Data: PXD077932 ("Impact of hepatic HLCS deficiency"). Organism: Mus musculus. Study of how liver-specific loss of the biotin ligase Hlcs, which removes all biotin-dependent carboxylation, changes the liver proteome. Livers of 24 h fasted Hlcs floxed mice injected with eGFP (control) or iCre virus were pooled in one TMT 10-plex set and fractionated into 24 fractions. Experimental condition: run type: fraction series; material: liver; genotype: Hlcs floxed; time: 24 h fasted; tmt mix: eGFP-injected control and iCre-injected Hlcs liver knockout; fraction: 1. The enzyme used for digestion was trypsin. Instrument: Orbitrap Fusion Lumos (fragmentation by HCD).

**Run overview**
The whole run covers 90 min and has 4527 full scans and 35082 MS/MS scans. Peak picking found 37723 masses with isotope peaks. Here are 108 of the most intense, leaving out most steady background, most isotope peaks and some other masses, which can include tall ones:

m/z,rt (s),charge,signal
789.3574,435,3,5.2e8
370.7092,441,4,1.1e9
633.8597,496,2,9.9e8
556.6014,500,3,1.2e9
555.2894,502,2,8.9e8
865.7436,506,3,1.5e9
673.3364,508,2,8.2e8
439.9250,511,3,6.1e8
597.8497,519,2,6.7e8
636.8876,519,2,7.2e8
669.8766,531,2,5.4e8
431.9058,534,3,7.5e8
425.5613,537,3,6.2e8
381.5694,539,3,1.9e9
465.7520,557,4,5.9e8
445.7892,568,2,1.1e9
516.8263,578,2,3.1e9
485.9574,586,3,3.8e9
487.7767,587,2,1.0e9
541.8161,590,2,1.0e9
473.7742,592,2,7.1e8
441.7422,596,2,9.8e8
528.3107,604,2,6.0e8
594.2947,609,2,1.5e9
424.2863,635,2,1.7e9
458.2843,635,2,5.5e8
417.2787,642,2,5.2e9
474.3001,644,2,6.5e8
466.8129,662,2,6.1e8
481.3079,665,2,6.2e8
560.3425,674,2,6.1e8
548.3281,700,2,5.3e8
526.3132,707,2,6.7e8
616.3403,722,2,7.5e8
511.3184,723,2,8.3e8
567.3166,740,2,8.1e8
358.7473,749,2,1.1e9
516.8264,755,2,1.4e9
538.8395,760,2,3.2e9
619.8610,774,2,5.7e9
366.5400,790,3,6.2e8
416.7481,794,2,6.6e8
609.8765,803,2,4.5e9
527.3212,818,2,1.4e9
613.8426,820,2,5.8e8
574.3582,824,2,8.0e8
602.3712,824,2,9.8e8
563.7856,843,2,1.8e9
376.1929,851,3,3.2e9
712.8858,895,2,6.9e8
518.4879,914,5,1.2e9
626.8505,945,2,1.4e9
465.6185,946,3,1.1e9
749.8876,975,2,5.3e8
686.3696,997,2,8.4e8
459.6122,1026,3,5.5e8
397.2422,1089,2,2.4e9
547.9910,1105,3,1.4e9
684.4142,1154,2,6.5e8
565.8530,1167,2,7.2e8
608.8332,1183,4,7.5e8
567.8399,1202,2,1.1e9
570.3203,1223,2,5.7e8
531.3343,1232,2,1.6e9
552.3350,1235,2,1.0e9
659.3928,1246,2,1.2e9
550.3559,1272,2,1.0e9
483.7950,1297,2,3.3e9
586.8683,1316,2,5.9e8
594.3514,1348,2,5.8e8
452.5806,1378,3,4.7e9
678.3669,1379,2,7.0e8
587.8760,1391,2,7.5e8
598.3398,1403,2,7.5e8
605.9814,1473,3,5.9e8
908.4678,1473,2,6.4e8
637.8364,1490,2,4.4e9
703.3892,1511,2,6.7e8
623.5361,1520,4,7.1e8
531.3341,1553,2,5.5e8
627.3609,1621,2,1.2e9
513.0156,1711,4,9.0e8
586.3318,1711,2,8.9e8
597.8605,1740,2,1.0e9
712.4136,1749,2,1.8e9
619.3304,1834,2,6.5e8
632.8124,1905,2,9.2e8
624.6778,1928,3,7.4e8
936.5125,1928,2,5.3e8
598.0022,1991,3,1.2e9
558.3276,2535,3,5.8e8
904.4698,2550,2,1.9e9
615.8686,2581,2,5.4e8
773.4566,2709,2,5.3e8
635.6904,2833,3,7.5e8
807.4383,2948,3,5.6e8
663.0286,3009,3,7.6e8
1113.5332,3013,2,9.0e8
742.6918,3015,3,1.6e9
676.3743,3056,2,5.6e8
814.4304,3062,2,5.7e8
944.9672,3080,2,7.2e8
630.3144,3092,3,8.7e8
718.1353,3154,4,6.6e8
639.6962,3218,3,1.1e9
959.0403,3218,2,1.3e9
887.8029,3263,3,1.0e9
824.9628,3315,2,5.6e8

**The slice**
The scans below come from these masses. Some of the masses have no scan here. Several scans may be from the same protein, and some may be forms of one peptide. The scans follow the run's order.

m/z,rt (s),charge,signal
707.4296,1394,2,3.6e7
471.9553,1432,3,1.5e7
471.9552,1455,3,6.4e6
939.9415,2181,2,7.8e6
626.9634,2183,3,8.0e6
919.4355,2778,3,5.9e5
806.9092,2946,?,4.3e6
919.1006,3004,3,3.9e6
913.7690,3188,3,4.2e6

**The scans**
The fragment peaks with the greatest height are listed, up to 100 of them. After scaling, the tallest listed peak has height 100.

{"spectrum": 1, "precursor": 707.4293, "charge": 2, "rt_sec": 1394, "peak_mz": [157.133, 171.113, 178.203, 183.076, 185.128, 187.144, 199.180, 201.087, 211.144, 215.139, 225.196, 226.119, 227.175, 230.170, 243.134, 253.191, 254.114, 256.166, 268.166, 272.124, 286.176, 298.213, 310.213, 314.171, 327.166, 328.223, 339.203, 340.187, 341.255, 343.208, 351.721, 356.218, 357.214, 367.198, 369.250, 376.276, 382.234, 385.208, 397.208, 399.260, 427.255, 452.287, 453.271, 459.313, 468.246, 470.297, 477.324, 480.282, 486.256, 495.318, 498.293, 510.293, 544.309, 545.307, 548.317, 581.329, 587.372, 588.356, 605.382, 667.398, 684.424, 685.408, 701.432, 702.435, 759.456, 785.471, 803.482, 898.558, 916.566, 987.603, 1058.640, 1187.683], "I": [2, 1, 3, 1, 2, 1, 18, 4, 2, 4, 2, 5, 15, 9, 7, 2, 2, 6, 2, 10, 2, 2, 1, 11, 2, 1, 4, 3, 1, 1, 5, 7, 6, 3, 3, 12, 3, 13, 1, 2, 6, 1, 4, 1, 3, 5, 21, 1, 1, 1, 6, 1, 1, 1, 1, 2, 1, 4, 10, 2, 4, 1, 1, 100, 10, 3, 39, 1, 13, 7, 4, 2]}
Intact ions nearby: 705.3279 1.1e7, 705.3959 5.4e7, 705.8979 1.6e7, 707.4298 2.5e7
ID: LLEAAITPQTK[+229.1629] (firm, 99%)
Source protein: Cystathionine gamma-lyase (Cth, Q8VCN5)
Labelled peaks: int. AI-CO = 157.133; int. EA-H2O = 183.076; int. AI = 185.128; int. IT-CO = 187.144; a2 = 199.180; int. EA = 201.087; int. IT = 215.139; int. PQ = 226.119; b2 = 227.175; tag ion = 230.170; int. LE = 243.134; int. EAA-H2O = 254.114; int. AAI = 256.166; int. AIT-H2O = 268.166; int. EAA = 272.124; int. AIT = 286.176; int. LEA = 314.171; int. TPQ = 327.166; a3 = 328.223; b3 = 356.218; int. AAIT = 357.214; y1 = 376.276; int. LEAA = 385.208; a4 = 399.260; b4 = 427.255; y2-H2O = 459.313; a5 = 470.297; y2 = 477.324; b5-H2O = 480.282; b5 = 498.293; y3-H2O = 587.372; y3-NH3 = 588.356; y3 = 605.382; y4-H2O = 684.424; y4-NH3 = 685.408; y4 = 702.435; y5-H2O = 785.471; y5 = 803.482; y6-H2O = 898.558; y6 = 916.566; y7 = 987.603; y8 = 1058.640; y9 = 1187.683

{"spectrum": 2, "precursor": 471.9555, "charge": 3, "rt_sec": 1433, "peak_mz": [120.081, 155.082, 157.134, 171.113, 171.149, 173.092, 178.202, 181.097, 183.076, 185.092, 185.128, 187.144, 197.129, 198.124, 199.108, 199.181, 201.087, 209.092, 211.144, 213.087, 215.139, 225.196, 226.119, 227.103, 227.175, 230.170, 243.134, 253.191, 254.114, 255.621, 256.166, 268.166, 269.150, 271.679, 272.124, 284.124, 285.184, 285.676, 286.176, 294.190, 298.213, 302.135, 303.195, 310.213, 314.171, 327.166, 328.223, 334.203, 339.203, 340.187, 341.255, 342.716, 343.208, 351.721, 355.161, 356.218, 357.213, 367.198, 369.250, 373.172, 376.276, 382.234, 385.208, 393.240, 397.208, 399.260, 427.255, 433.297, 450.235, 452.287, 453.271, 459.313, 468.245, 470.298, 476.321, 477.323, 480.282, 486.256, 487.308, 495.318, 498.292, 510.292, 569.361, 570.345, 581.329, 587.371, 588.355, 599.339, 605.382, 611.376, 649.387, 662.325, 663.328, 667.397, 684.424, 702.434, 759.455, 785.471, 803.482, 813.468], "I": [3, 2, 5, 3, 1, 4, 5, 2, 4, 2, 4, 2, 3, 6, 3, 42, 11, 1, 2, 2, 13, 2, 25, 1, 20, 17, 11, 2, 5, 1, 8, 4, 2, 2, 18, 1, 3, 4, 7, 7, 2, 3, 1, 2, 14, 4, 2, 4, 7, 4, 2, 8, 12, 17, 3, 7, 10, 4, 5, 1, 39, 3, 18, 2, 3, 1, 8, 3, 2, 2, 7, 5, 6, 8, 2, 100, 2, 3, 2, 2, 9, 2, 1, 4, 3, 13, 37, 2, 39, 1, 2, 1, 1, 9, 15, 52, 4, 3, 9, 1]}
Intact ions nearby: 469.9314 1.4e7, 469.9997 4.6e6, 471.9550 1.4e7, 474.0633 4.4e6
Same neutral mass as scan 1, in a different charge state. The peaks in common include scan 1's b3, b4, b5, y1, y2, y3, y4 and y5.
ID: LLEAAITPQTK[+229.1629] (firm, 99%)
Source protein: Cystathionine gamma-lyase (Cth, Q8VCN5)
Labelled peaks: int. AI-CO = 157.134; int. TP-CO = 171.113; int. EA-CO = 173.092; int. TP-H2O = 181.097; int. EA-H2O = 183.076; int. AI = 185.128; int. IT-CO = 187.144; int. IT-H2O = 197.129; int. PQ-CO = 198.124; int. TP = 199.108; a2 = 199.181; int. EA = 201.087; int. IT = 215.139; int. PQ = 226.119; b2 = 227.175; tag ion = 230.170; int. LE = 243.134; int. EAA-H2O = 254.114; int. AAI = 256.166; int. AIT-H2O = 268.166; int. EAA = 272.124; int. AIT = 286.176; y3-H2O++ = 294.190; y3++ = 303.195; int. LEA = 314.171; int. TPQ = 327.166; a3 = 328.223; y4-H2O++ = 342.716; y4-NH3++ = 343.208; y4++ = 351.721; b3 = 356.218; int. AAIT = 357.213; y1 = 376.276; int. LEAA = 385.208; y5-H2O++ = 393.240; a4 = 399.260; b4 = 427.255; y2-H2O = 459.313; a5 = 470.298; y2 = 477.323; b5-H2O = 480.282; b5 = 498.292; y3-H2O = 587.371; y3-NH3 = 588.355; y3 = 605.382; b6 = 611.376; y4-H2O = 684.424; y4 = 702.434; y5-H2O = 785.471; y5 = 803.482

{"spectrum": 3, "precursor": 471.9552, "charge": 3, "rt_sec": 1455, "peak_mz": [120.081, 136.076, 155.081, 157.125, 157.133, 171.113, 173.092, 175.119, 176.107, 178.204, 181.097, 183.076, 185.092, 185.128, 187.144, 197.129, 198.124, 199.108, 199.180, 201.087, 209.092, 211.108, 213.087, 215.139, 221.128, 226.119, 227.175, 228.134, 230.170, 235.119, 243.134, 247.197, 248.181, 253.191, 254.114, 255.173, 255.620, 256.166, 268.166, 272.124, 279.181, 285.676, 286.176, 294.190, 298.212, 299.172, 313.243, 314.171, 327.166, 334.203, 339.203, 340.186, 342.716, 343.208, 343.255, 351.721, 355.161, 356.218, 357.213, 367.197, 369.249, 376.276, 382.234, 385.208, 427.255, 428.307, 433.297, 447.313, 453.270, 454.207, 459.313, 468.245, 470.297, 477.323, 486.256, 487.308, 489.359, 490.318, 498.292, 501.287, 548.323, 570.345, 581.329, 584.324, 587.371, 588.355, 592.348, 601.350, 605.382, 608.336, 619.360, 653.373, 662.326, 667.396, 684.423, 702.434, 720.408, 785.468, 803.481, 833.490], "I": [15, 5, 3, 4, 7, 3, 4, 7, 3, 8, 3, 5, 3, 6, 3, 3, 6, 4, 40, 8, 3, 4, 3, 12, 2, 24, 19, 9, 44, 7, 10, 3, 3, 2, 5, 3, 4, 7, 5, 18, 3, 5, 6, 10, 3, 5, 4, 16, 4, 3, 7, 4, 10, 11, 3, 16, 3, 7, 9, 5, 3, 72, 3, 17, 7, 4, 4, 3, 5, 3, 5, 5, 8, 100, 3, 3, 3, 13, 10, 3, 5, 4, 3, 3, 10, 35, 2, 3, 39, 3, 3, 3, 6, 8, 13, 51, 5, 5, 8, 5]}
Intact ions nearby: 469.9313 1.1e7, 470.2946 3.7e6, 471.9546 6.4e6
Same neutral mass as scan 1, at another charge. Shared peaks include scan 1's b3, b4, b5, y1, y2, y3, y4 and y5.
ID: LLEAAITPQTK[+229.1629] (firm, 99%)
Source protein: Cystathionine gamma-lyase (Cth, Q8VCN5)
Labelled peaks: int. AI-CO = 157.133; int. TP-CO = 171.113; int. EA-CO = 173.092; int. TP-H2O = 181.097; int. EA-H2O = 183.076; int. AI = 185.128; int. IT-CO = 187.144; int. IT-H2O = 197.129; int. PQ-CO = 198.124; int. TP = 199.108; a2 = 199.180; int. EA = 201.087; int. IT = 215.139; int. PQ = 226.119; b2 = 227.175; tag ion = 230.170; int. LE = 243.134; int. EAA-H2O = 254.114; int. AAI = 256.166; int. AIT-H2O = 268.166; int. EAA = 272.124; int. AIT = 286.176; y3-H2O++ = 294.190; int. LEA = 314.171; int. TPQ = 327.166; y4-H2O++ = 342.716; y4-NH3++ = 343.208; y4++ = 351.721; b3 = 356.218; int. AAIT = 357.213; y1 = 376.276; int. LEAA = 385.208; b4 = 427.255; y2-H2O = 459.313; a5 = 470.297; y2 = 477.323; b5 = 498.292; y3-H2O = 587.371; y3-NH3 = 588.355; y3 = 605.382; y4-H2O = 684.423; y4 = 702.434; y5-H2O = 785.468; y5 = 803.481

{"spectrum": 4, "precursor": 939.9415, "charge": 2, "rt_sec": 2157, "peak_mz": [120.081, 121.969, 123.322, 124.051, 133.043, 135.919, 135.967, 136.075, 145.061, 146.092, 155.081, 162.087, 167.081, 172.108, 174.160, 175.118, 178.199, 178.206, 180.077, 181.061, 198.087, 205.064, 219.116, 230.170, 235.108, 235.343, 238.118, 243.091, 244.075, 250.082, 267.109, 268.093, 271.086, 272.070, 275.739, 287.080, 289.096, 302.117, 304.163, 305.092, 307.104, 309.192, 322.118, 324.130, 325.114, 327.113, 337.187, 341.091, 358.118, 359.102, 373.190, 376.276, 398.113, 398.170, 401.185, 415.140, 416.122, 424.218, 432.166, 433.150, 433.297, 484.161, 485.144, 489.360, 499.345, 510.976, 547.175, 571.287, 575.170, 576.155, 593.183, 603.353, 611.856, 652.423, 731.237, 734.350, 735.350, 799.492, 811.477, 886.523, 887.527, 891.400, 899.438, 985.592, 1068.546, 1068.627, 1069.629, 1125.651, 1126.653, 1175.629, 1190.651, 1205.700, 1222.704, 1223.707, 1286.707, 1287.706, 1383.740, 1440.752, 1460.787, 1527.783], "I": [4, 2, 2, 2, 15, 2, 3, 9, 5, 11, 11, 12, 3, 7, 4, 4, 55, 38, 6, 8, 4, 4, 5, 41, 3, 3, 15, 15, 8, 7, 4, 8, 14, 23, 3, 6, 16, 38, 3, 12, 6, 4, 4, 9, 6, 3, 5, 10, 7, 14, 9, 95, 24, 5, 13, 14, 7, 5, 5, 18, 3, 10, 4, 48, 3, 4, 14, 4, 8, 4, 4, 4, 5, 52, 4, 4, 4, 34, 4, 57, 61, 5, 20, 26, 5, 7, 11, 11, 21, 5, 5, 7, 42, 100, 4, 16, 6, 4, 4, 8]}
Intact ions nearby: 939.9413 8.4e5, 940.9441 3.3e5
ID: QC[+57.0215]SGC[+57.0215]PGM[+15.9949]VSFYIK[+229.1629] (good, 85%); else QC[+57.0215]SGC[+57.0215]P[+15.9949]GMVSFYIK[+229.1629] (speculative, 10%)
Source protein: Cystathionine gamma-lyase (Cth, Q8VCN5)
Labelled peaks, taking the likeliest candidate: immonium F = 120.081; immonium C(cam) = 133.043; immonium Y = 136.075; tag ion = 230.170; b2-H2O = 271.086; b2-NH3 = 272.070; int. C[+57.0215]SG-H2O = 287.080; b2 = 289.096; int. PGM[+15.9949] = 302.117; int. C[+57.0215]SG = 305.092; b3-H2O = 358.118; b3-NH3 = 359.102; y1 = 376.276; int. SFY = 398.170; int. PGM[+15.9949]V = 401.185; b4-H2O = 415.140; b4-NH3 = 416.122; b4 = 433.150; y2 = 489.360; b5-H2O = 575.170; b5-NH3 = 576.155; b5 = 593.183; y3 = 652.423; y4 = 799.492; y5 = 886.523; y5 M+1 = 887.527; y6 = 985.592; y7-CH4SO = 1068.627; y8-CH4SO = 1125.651; y9-CH4SO = 1222.704; y9 = 1286.707

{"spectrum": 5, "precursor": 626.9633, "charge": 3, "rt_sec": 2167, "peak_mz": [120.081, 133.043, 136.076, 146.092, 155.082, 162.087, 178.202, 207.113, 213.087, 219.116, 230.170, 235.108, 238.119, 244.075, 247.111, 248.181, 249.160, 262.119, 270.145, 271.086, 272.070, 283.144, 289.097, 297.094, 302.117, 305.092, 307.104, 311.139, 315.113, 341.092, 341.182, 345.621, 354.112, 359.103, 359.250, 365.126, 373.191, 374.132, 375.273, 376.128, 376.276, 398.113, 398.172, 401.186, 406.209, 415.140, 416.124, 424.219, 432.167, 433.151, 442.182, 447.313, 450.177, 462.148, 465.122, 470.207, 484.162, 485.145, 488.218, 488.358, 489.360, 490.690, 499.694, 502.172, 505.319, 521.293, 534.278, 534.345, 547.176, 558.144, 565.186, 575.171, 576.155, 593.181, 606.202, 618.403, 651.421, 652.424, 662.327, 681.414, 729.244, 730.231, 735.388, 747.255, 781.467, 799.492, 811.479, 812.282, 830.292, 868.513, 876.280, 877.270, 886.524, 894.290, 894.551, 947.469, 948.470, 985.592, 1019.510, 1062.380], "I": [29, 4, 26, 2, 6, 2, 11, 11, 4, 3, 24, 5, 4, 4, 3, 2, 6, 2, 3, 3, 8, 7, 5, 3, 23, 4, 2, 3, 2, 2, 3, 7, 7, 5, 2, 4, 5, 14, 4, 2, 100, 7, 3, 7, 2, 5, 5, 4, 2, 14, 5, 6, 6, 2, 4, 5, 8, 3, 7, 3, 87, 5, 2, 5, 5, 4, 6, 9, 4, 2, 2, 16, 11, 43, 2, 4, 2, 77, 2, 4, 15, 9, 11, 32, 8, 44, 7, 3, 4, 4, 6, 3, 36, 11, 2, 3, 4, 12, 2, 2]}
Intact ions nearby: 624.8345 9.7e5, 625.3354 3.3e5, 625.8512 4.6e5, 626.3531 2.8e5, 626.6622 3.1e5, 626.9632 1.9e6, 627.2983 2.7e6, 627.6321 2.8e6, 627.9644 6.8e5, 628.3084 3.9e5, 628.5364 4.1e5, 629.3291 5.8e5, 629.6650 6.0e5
The same neutral mass as scan 4, at another charge and at about the same time. Shared peaks include that scan's b4, b5, y1, y2, y3, y4, y5 and y6.
ID: QC[+57.0215]SGC[+57.0215]PGM[+15.9949]VSFYIK[+229.1629] (firm, 99%)
Source protein: Cystathionine gamma-lyase (Cth, Q8VCN5)
Labelled peaks: immonium F = 120.081; immonium C(cam) = 133.043; immonium Y = 136.076; int. PG = 155.082; int. SF-CO = 207.113; int. M[+15.9949]V-CO = 219.116; tag ion = 230.170; int. SF = 235.108; int. M[+15.9949]V = 247.111; b2-H2O = 271.086; b2-NH3 = 272.070; int. FY-CO = 283.144; b2 = 289.097; int. PGM[+15.9949] = 302.117; int. C[+57.0215]SG = 305.092; int. FY = 311.139; int. GC[+57.0215]P = 315.113; b3-NH3 = 359.103; y1-NH3 = 359.250; b3 = 376.128; y1 = 376.276; int. SFY = 398.172; int. PGM[+15.9949]V = 401.186; b4-H2O = 415.140; b4-NH3 = 416.124; b4 = 433.151; int. C[+57.0215]PGM[+15.9949] = 462.148; int. C[+57.0215]SGC[+57.0215] = 465.122; int. PGM[+15.9949]VS = 488.218; y2 = 489.360; a5 = 565.186; b5-H2O = 575.171; b5-NH3 = 576.155; b5 = 593.181; y3 = 652.424; b7-H2O = 729.244; b7-NH3 = 730.231; b7 = 747.255; y4 = 799.492; b8-CH4SO = 830.292; y5-H2O = 868.513; b8-H2O = 876.280; b8-NH3 = 877.270; y5 = 886.524; b8 = 894.290; y6 = 985.592; b10-H2O = 1062.380

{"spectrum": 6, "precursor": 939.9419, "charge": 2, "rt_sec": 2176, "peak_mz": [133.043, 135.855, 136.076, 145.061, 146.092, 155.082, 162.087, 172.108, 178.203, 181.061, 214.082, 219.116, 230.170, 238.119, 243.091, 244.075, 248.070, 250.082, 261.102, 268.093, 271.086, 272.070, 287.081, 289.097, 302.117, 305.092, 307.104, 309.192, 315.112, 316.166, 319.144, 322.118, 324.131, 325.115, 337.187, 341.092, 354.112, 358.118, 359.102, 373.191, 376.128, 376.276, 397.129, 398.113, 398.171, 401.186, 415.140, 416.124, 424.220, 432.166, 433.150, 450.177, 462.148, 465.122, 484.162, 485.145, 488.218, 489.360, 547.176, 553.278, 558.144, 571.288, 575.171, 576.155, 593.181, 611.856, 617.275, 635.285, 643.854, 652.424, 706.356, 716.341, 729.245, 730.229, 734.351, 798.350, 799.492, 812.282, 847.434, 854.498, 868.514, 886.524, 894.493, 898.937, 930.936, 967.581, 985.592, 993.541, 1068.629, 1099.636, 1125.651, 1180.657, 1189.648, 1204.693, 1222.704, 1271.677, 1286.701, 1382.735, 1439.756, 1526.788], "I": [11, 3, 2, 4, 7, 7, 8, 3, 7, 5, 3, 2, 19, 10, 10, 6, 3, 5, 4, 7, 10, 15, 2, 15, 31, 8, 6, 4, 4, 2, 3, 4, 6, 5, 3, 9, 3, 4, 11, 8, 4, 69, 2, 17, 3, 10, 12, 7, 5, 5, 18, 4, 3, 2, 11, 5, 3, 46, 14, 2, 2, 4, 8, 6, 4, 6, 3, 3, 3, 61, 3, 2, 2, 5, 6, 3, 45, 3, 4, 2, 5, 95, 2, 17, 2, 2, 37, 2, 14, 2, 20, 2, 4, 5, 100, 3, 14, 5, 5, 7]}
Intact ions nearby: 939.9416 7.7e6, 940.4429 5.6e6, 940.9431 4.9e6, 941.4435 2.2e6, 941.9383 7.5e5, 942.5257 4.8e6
Same precursor as scan 4 and at about the same time. The peaks in common include scan 4's b5, y1, y2, y3, y4, y5, y6 and y9.
ID: QC[+57.0215]SGC[+57.0215]PGM[+15.9949]VSFYIK[+229.1629] (firm, 99%)
Source protein: Cystathionine gamma-lyase (Cth, Q8VCN5)
Labelled peaks: immonium C(cam) = 133.043; immonium Y = 136.076; int. SG = 145.061; int. PG = 155.082; tag ion = 230.170; int. C[+57.0215]S = 248.070; a2 = 261.102; b2-H2O = 271.086; b2-NH3 = 272.070; int. C[+57.0215]SG-H2O = 287.081; b2 = 289.097; int. PGM[+15.9949] = 302.117; int. C[+57.0215]SG = 305.092; int. GC[+57.0215]P = 315.112; b3-H2O = 358.118; b3-NH3 = 359.102; b3 = 376.128; y1 = 376.276; int. SFY = 398.171; int. PGM[+15.9949]V = 401.186; b4-H2O = 415.140; b4-NH3 = 416.124; b4 = 433.150; int. C[+57.0215]PGM[+15.9949] = 462.148; int. C[+57.0215]SGC[+57.0215] = 465.122; int. PGM[+15.9949]VS = 488.218; y2 = 489.360; b5-H2O = 575.171; b5-NH3 = 576.155; b5 = 593.181; y9-CH4SO++ = 611.856; int. PGM[+15.9949]VSF = 635.285; y9++ = 643.854; y3 = 652.424; b7-H2O = 729.245; b7-NH3 = 730.229; y4 = 799.492; y5-H2O = 868.514; y5 = 886.524; p-H2O++ = 930.936; y6-H2O = 967.581; y6 = 985.592; y7-CH4SO = 1068.629; y8-CH4SO = 1125.651; y8 = 1189.648; y9-CH4SO = 1222.704; y9 = 1286.701; y10-CH4SO = 1382.735; y11-CH4SO = 1439.756; y12-CH4SO = 1526.788

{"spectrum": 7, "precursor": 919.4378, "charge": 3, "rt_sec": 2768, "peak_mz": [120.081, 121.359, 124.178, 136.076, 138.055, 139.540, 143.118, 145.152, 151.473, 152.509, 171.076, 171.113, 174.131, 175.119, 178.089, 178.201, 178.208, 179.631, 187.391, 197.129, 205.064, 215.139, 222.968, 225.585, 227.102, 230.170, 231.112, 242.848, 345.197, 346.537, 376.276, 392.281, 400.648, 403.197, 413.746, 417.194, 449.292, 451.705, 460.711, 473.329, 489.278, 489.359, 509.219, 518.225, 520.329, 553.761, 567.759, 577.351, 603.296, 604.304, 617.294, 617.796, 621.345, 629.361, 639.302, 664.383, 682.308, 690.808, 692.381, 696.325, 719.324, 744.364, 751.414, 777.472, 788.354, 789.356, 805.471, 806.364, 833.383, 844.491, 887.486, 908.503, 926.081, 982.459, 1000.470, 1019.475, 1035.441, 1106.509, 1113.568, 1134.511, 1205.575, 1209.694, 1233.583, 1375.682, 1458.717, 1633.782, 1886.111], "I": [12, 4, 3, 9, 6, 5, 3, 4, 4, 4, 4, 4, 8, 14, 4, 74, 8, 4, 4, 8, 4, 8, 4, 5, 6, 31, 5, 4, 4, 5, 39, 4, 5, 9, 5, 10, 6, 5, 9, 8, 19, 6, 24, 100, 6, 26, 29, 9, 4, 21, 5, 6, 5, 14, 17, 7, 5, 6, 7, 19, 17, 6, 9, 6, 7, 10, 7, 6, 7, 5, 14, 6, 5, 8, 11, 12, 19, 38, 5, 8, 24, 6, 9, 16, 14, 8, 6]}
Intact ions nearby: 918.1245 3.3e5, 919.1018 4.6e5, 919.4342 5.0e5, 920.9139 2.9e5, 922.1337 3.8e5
ID: [+229.1629]-YM[+15.9949]N[+0.9840]GHSDVVMGLVSVNSDDLNSR via the M+1 peak (good, 85%)
Source protein: Cystathionine gamma-lyase (Cth, Q8VCN5)
Labelled peaks: immonium Y = 136.076; y1 = 175.119; tag ion = 230.170; y8-H2O++ = 451.705; y8++ = 460.711; y4 = 489.278; y10++ = 553.761; y11++ = 603.296; y5 = 604.304; b10++ = 690.808; y7-H2O = 788.354; y7-H2O M+1 = 789.356; y7 = 806.364; y9 = 1019.475; y10 = 1106.509; y11 = 1205.575; y13 = 1375.682

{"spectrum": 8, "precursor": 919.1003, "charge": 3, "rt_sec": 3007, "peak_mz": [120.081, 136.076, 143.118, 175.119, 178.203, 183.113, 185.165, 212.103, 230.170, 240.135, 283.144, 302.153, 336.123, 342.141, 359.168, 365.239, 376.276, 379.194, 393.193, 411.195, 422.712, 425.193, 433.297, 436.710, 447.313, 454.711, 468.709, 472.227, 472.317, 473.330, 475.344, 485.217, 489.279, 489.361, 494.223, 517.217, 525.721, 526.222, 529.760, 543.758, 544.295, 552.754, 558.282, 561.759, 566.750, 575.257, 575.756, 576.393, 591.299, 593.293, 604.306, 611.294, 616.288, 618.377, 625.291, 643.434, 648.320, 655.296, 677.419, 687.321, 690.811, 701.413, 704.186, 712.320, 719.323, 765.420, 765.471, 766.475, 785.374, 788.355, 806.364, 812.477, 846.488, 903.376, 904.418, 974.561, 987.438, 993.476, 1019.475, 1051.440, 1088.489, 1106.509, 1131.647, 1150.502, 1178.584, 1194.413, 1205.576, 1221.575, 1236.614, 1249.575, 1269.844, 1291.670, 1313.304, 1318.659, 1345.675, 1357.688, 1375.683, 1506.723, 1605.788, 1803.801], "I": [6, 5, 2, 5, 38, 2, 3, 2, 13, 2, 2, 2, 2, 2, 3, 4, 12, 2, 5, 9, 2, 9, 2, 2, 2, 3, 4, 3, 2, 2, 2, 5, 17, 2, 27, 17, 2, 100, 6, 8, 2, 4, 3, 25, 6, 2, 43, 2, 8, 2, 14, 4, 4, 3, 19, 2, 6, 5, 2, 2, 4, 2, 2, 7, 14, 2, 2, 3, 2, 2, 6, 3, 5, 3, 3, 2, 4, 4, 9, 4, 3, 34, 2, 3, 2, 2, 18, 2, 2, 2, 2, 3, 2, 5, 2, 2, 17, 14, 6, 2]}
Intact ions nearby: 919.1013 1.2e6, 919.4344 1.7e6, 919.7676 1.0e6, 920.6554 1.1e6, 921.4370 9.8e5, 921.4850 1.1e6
ID: [+229.1629]-YM[+15.9949]N[+0.9840]GHSDVVMGLVSVNSDDLNSR (firm, 98%)
Source protein: Cystathionine gamma-lyase (Cth, Q8VCN5)
Labelled peaks: immonium Y = 136.076; y1 = 175.119; tag ion = 230.170; int. MGL = 302.153; y3-NH3 = 359.168; a1 = 365.239; b5++ = 425.193; b6++ = 468.709; y4 = 489.279; b7-H2O++ = 517.217; b7++ = 526.222; b8-H2O++ = 566.750; b8++ = 575.756; b3-CH4SO = 591.299; y5 = 604.306; b9-H2O++ = 616.288; b9++ = 625.291; b4-CH4SO = 648.320; b3 = 655.296; b10++ = 690.811; b4 = 712.320; b5-CH4SO = 785.374; y7-H2O = 788.355; y7 = 806.364; y8-NH3 = 903.376; b7-CH4SO = 987.438; y9 = 1019.475; b7 = 1051.440; y10-H2O = 1088.489; y10 = 1106.509; b8 = 1150.502; y11 = 1205.576; a9 = 1221.575; b9 = 1249.575; y12 = 1318.659; y13 = 1375.683; y14 = 1506.723; y15 = 1605.788

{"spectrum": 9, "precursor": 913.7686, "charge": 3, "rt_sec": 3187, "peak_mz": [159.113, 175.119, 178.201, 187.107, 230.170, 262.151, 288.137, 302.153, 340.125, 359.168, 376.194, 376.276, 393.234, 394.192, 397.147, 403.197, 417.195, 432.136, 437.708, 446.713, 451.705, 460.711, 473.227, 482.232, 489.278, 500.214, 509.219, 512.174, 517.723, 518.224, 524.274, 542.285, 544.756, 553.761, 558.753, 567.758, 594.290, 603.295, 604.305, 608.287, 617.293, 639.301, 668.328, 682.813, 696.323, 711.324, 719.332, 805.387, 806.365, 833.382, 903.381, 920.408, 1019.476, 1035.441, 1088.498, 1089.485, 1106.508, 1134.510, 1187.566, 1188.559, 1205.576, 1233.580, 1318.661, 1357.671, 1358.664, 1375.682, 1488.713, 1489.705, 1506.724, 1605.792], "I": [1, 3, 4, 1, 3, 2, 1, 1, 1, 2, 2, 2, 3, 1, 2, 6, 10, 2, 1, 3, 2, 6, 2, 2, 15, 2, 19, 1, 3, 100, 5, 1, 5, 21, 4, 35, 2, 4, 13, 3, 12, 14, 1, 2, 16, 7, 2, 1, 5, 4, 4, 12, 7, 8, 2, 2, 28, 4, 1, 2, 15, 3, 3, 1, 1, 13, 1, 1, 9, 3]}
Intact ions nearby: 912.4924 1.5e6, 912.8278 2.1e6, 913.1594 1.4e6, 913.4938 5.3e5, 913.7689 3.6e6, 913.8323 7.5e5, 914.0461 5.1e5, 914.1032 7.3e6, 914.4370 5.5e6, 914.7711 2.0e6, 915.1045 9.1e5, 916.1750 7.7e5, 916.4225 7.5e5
Against scan 8, the neutral mass is about 16.00 Da lighter. Recurring here: that scan's y7, y9, y10, y11, y12, y13, y14 and y15. Moved by the same mass, divided by the ion's charge: that scan's b3 to 639.301, b4 to 696.323, b5++ to 417.195, b6++ to 460.711, b7 to 1035.441.
ID: [+229.1629]-YMN[+0.9840]GHSDVVMGLVSVNSDDLNSR (firm, 99%)
Source protein: Cystathionine gamma-lyase (Cth, Q8VCN5)
Labelled peaks: int. VS-CO = 159.113; y1 = 175.119; int. VS = 187.107; tag ion = 230.170; y2 = 262.151; int. VMG = 288.137; int. MGL = 302.153; int. HSD = 340.125; y3-NH3 = 359.168; y3 = 376.194; b1 = 393.234; int. N[+0.9840]GHS = 397.147; b5++ = 417.195; int. NSDD = 432.136; b6-H2O++ = 451.705; b6++ = 460.711; y4 = 489.278; b7-H2O++ = 509.219; b7++ = 518.224; b2 = 524.274; y10-H2O++ = 544.756; y10++ = 553.761; b8-H2O++ = 558.753; b8++ = 567.758; y11-H2O++ = 594.290; y11++ = 603.295; y5 = 604.305; b9-H2O++ = 608.287; b9++ = 617.293; b3 = 639.301; a4 = 668.328; b10++ = 682.813; b4 = 696.323; b11++ = 711.324; y6 = 719.332; a5 = 805.387; y7 = 806.365; b5 = 833.382; b6-NH3 = 903.381; b6 = 920.408; y9 = 1019.476; b7 = 1035.441; y10-H2O = 1088.498; y10-NH3 = 1089.485; y10 = 1106.508; b8 = 1134.510; y11-H2O = 1187.566; y11-NH3 = 1188.559; y11 = 1205.576; b9 = 1233.580; y12 = 1318.661; y13-H2O = 1357.671; y13-NH3 = 1358.664; y13 = 1375.682; y14-H2O = 1488.713; y14-NH3 = 1489.705; y14 = 1506.724; y15 = 1605.792

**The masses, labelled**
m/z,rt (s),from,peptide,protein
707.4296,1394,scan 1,LLEAAITPQTK[+229.1629],Cth
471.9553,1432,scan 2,LLEAAITPQTK[+229.1629],Cth
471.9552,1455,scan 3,LLEAAITPQTK[+229.1629],Cth
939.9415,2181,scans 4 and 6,QC[+57.0215]SGC[+57.0215]PGM[+15.9949]VSFYIK[+229.1629],Cth
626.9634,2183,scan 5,QC[+57.0215]SGC[+57.0215]PGM[+15.9949]VSFYIK[+229.1629],Cth
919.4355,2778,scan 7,[+229.1629]-YM[+15.9949]N[+0.9840]GHSDVVMGLVSVNSDDLNSR via the M+1 peak,Cth
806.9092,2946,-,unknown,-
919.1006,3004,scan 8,[+229.1629]-YM[+15.9949]N[+0.9840]GHSDVVMGLVSVNSDDLNSR,Cth
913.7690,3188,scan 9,[+229.1629]-YMN[+0.9840]GHSDVVMGLVSVNSDDLNSR,Cth

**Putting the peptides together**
- Scans 1, 2, 3, 4, 5, 6, 7, 8 and 9: 3 peptides of Cystathionine gamma-lyase (Cth, Q8VCN5). These scans cover residues 141-151, 212-234 and 305-318 of its 398 residues.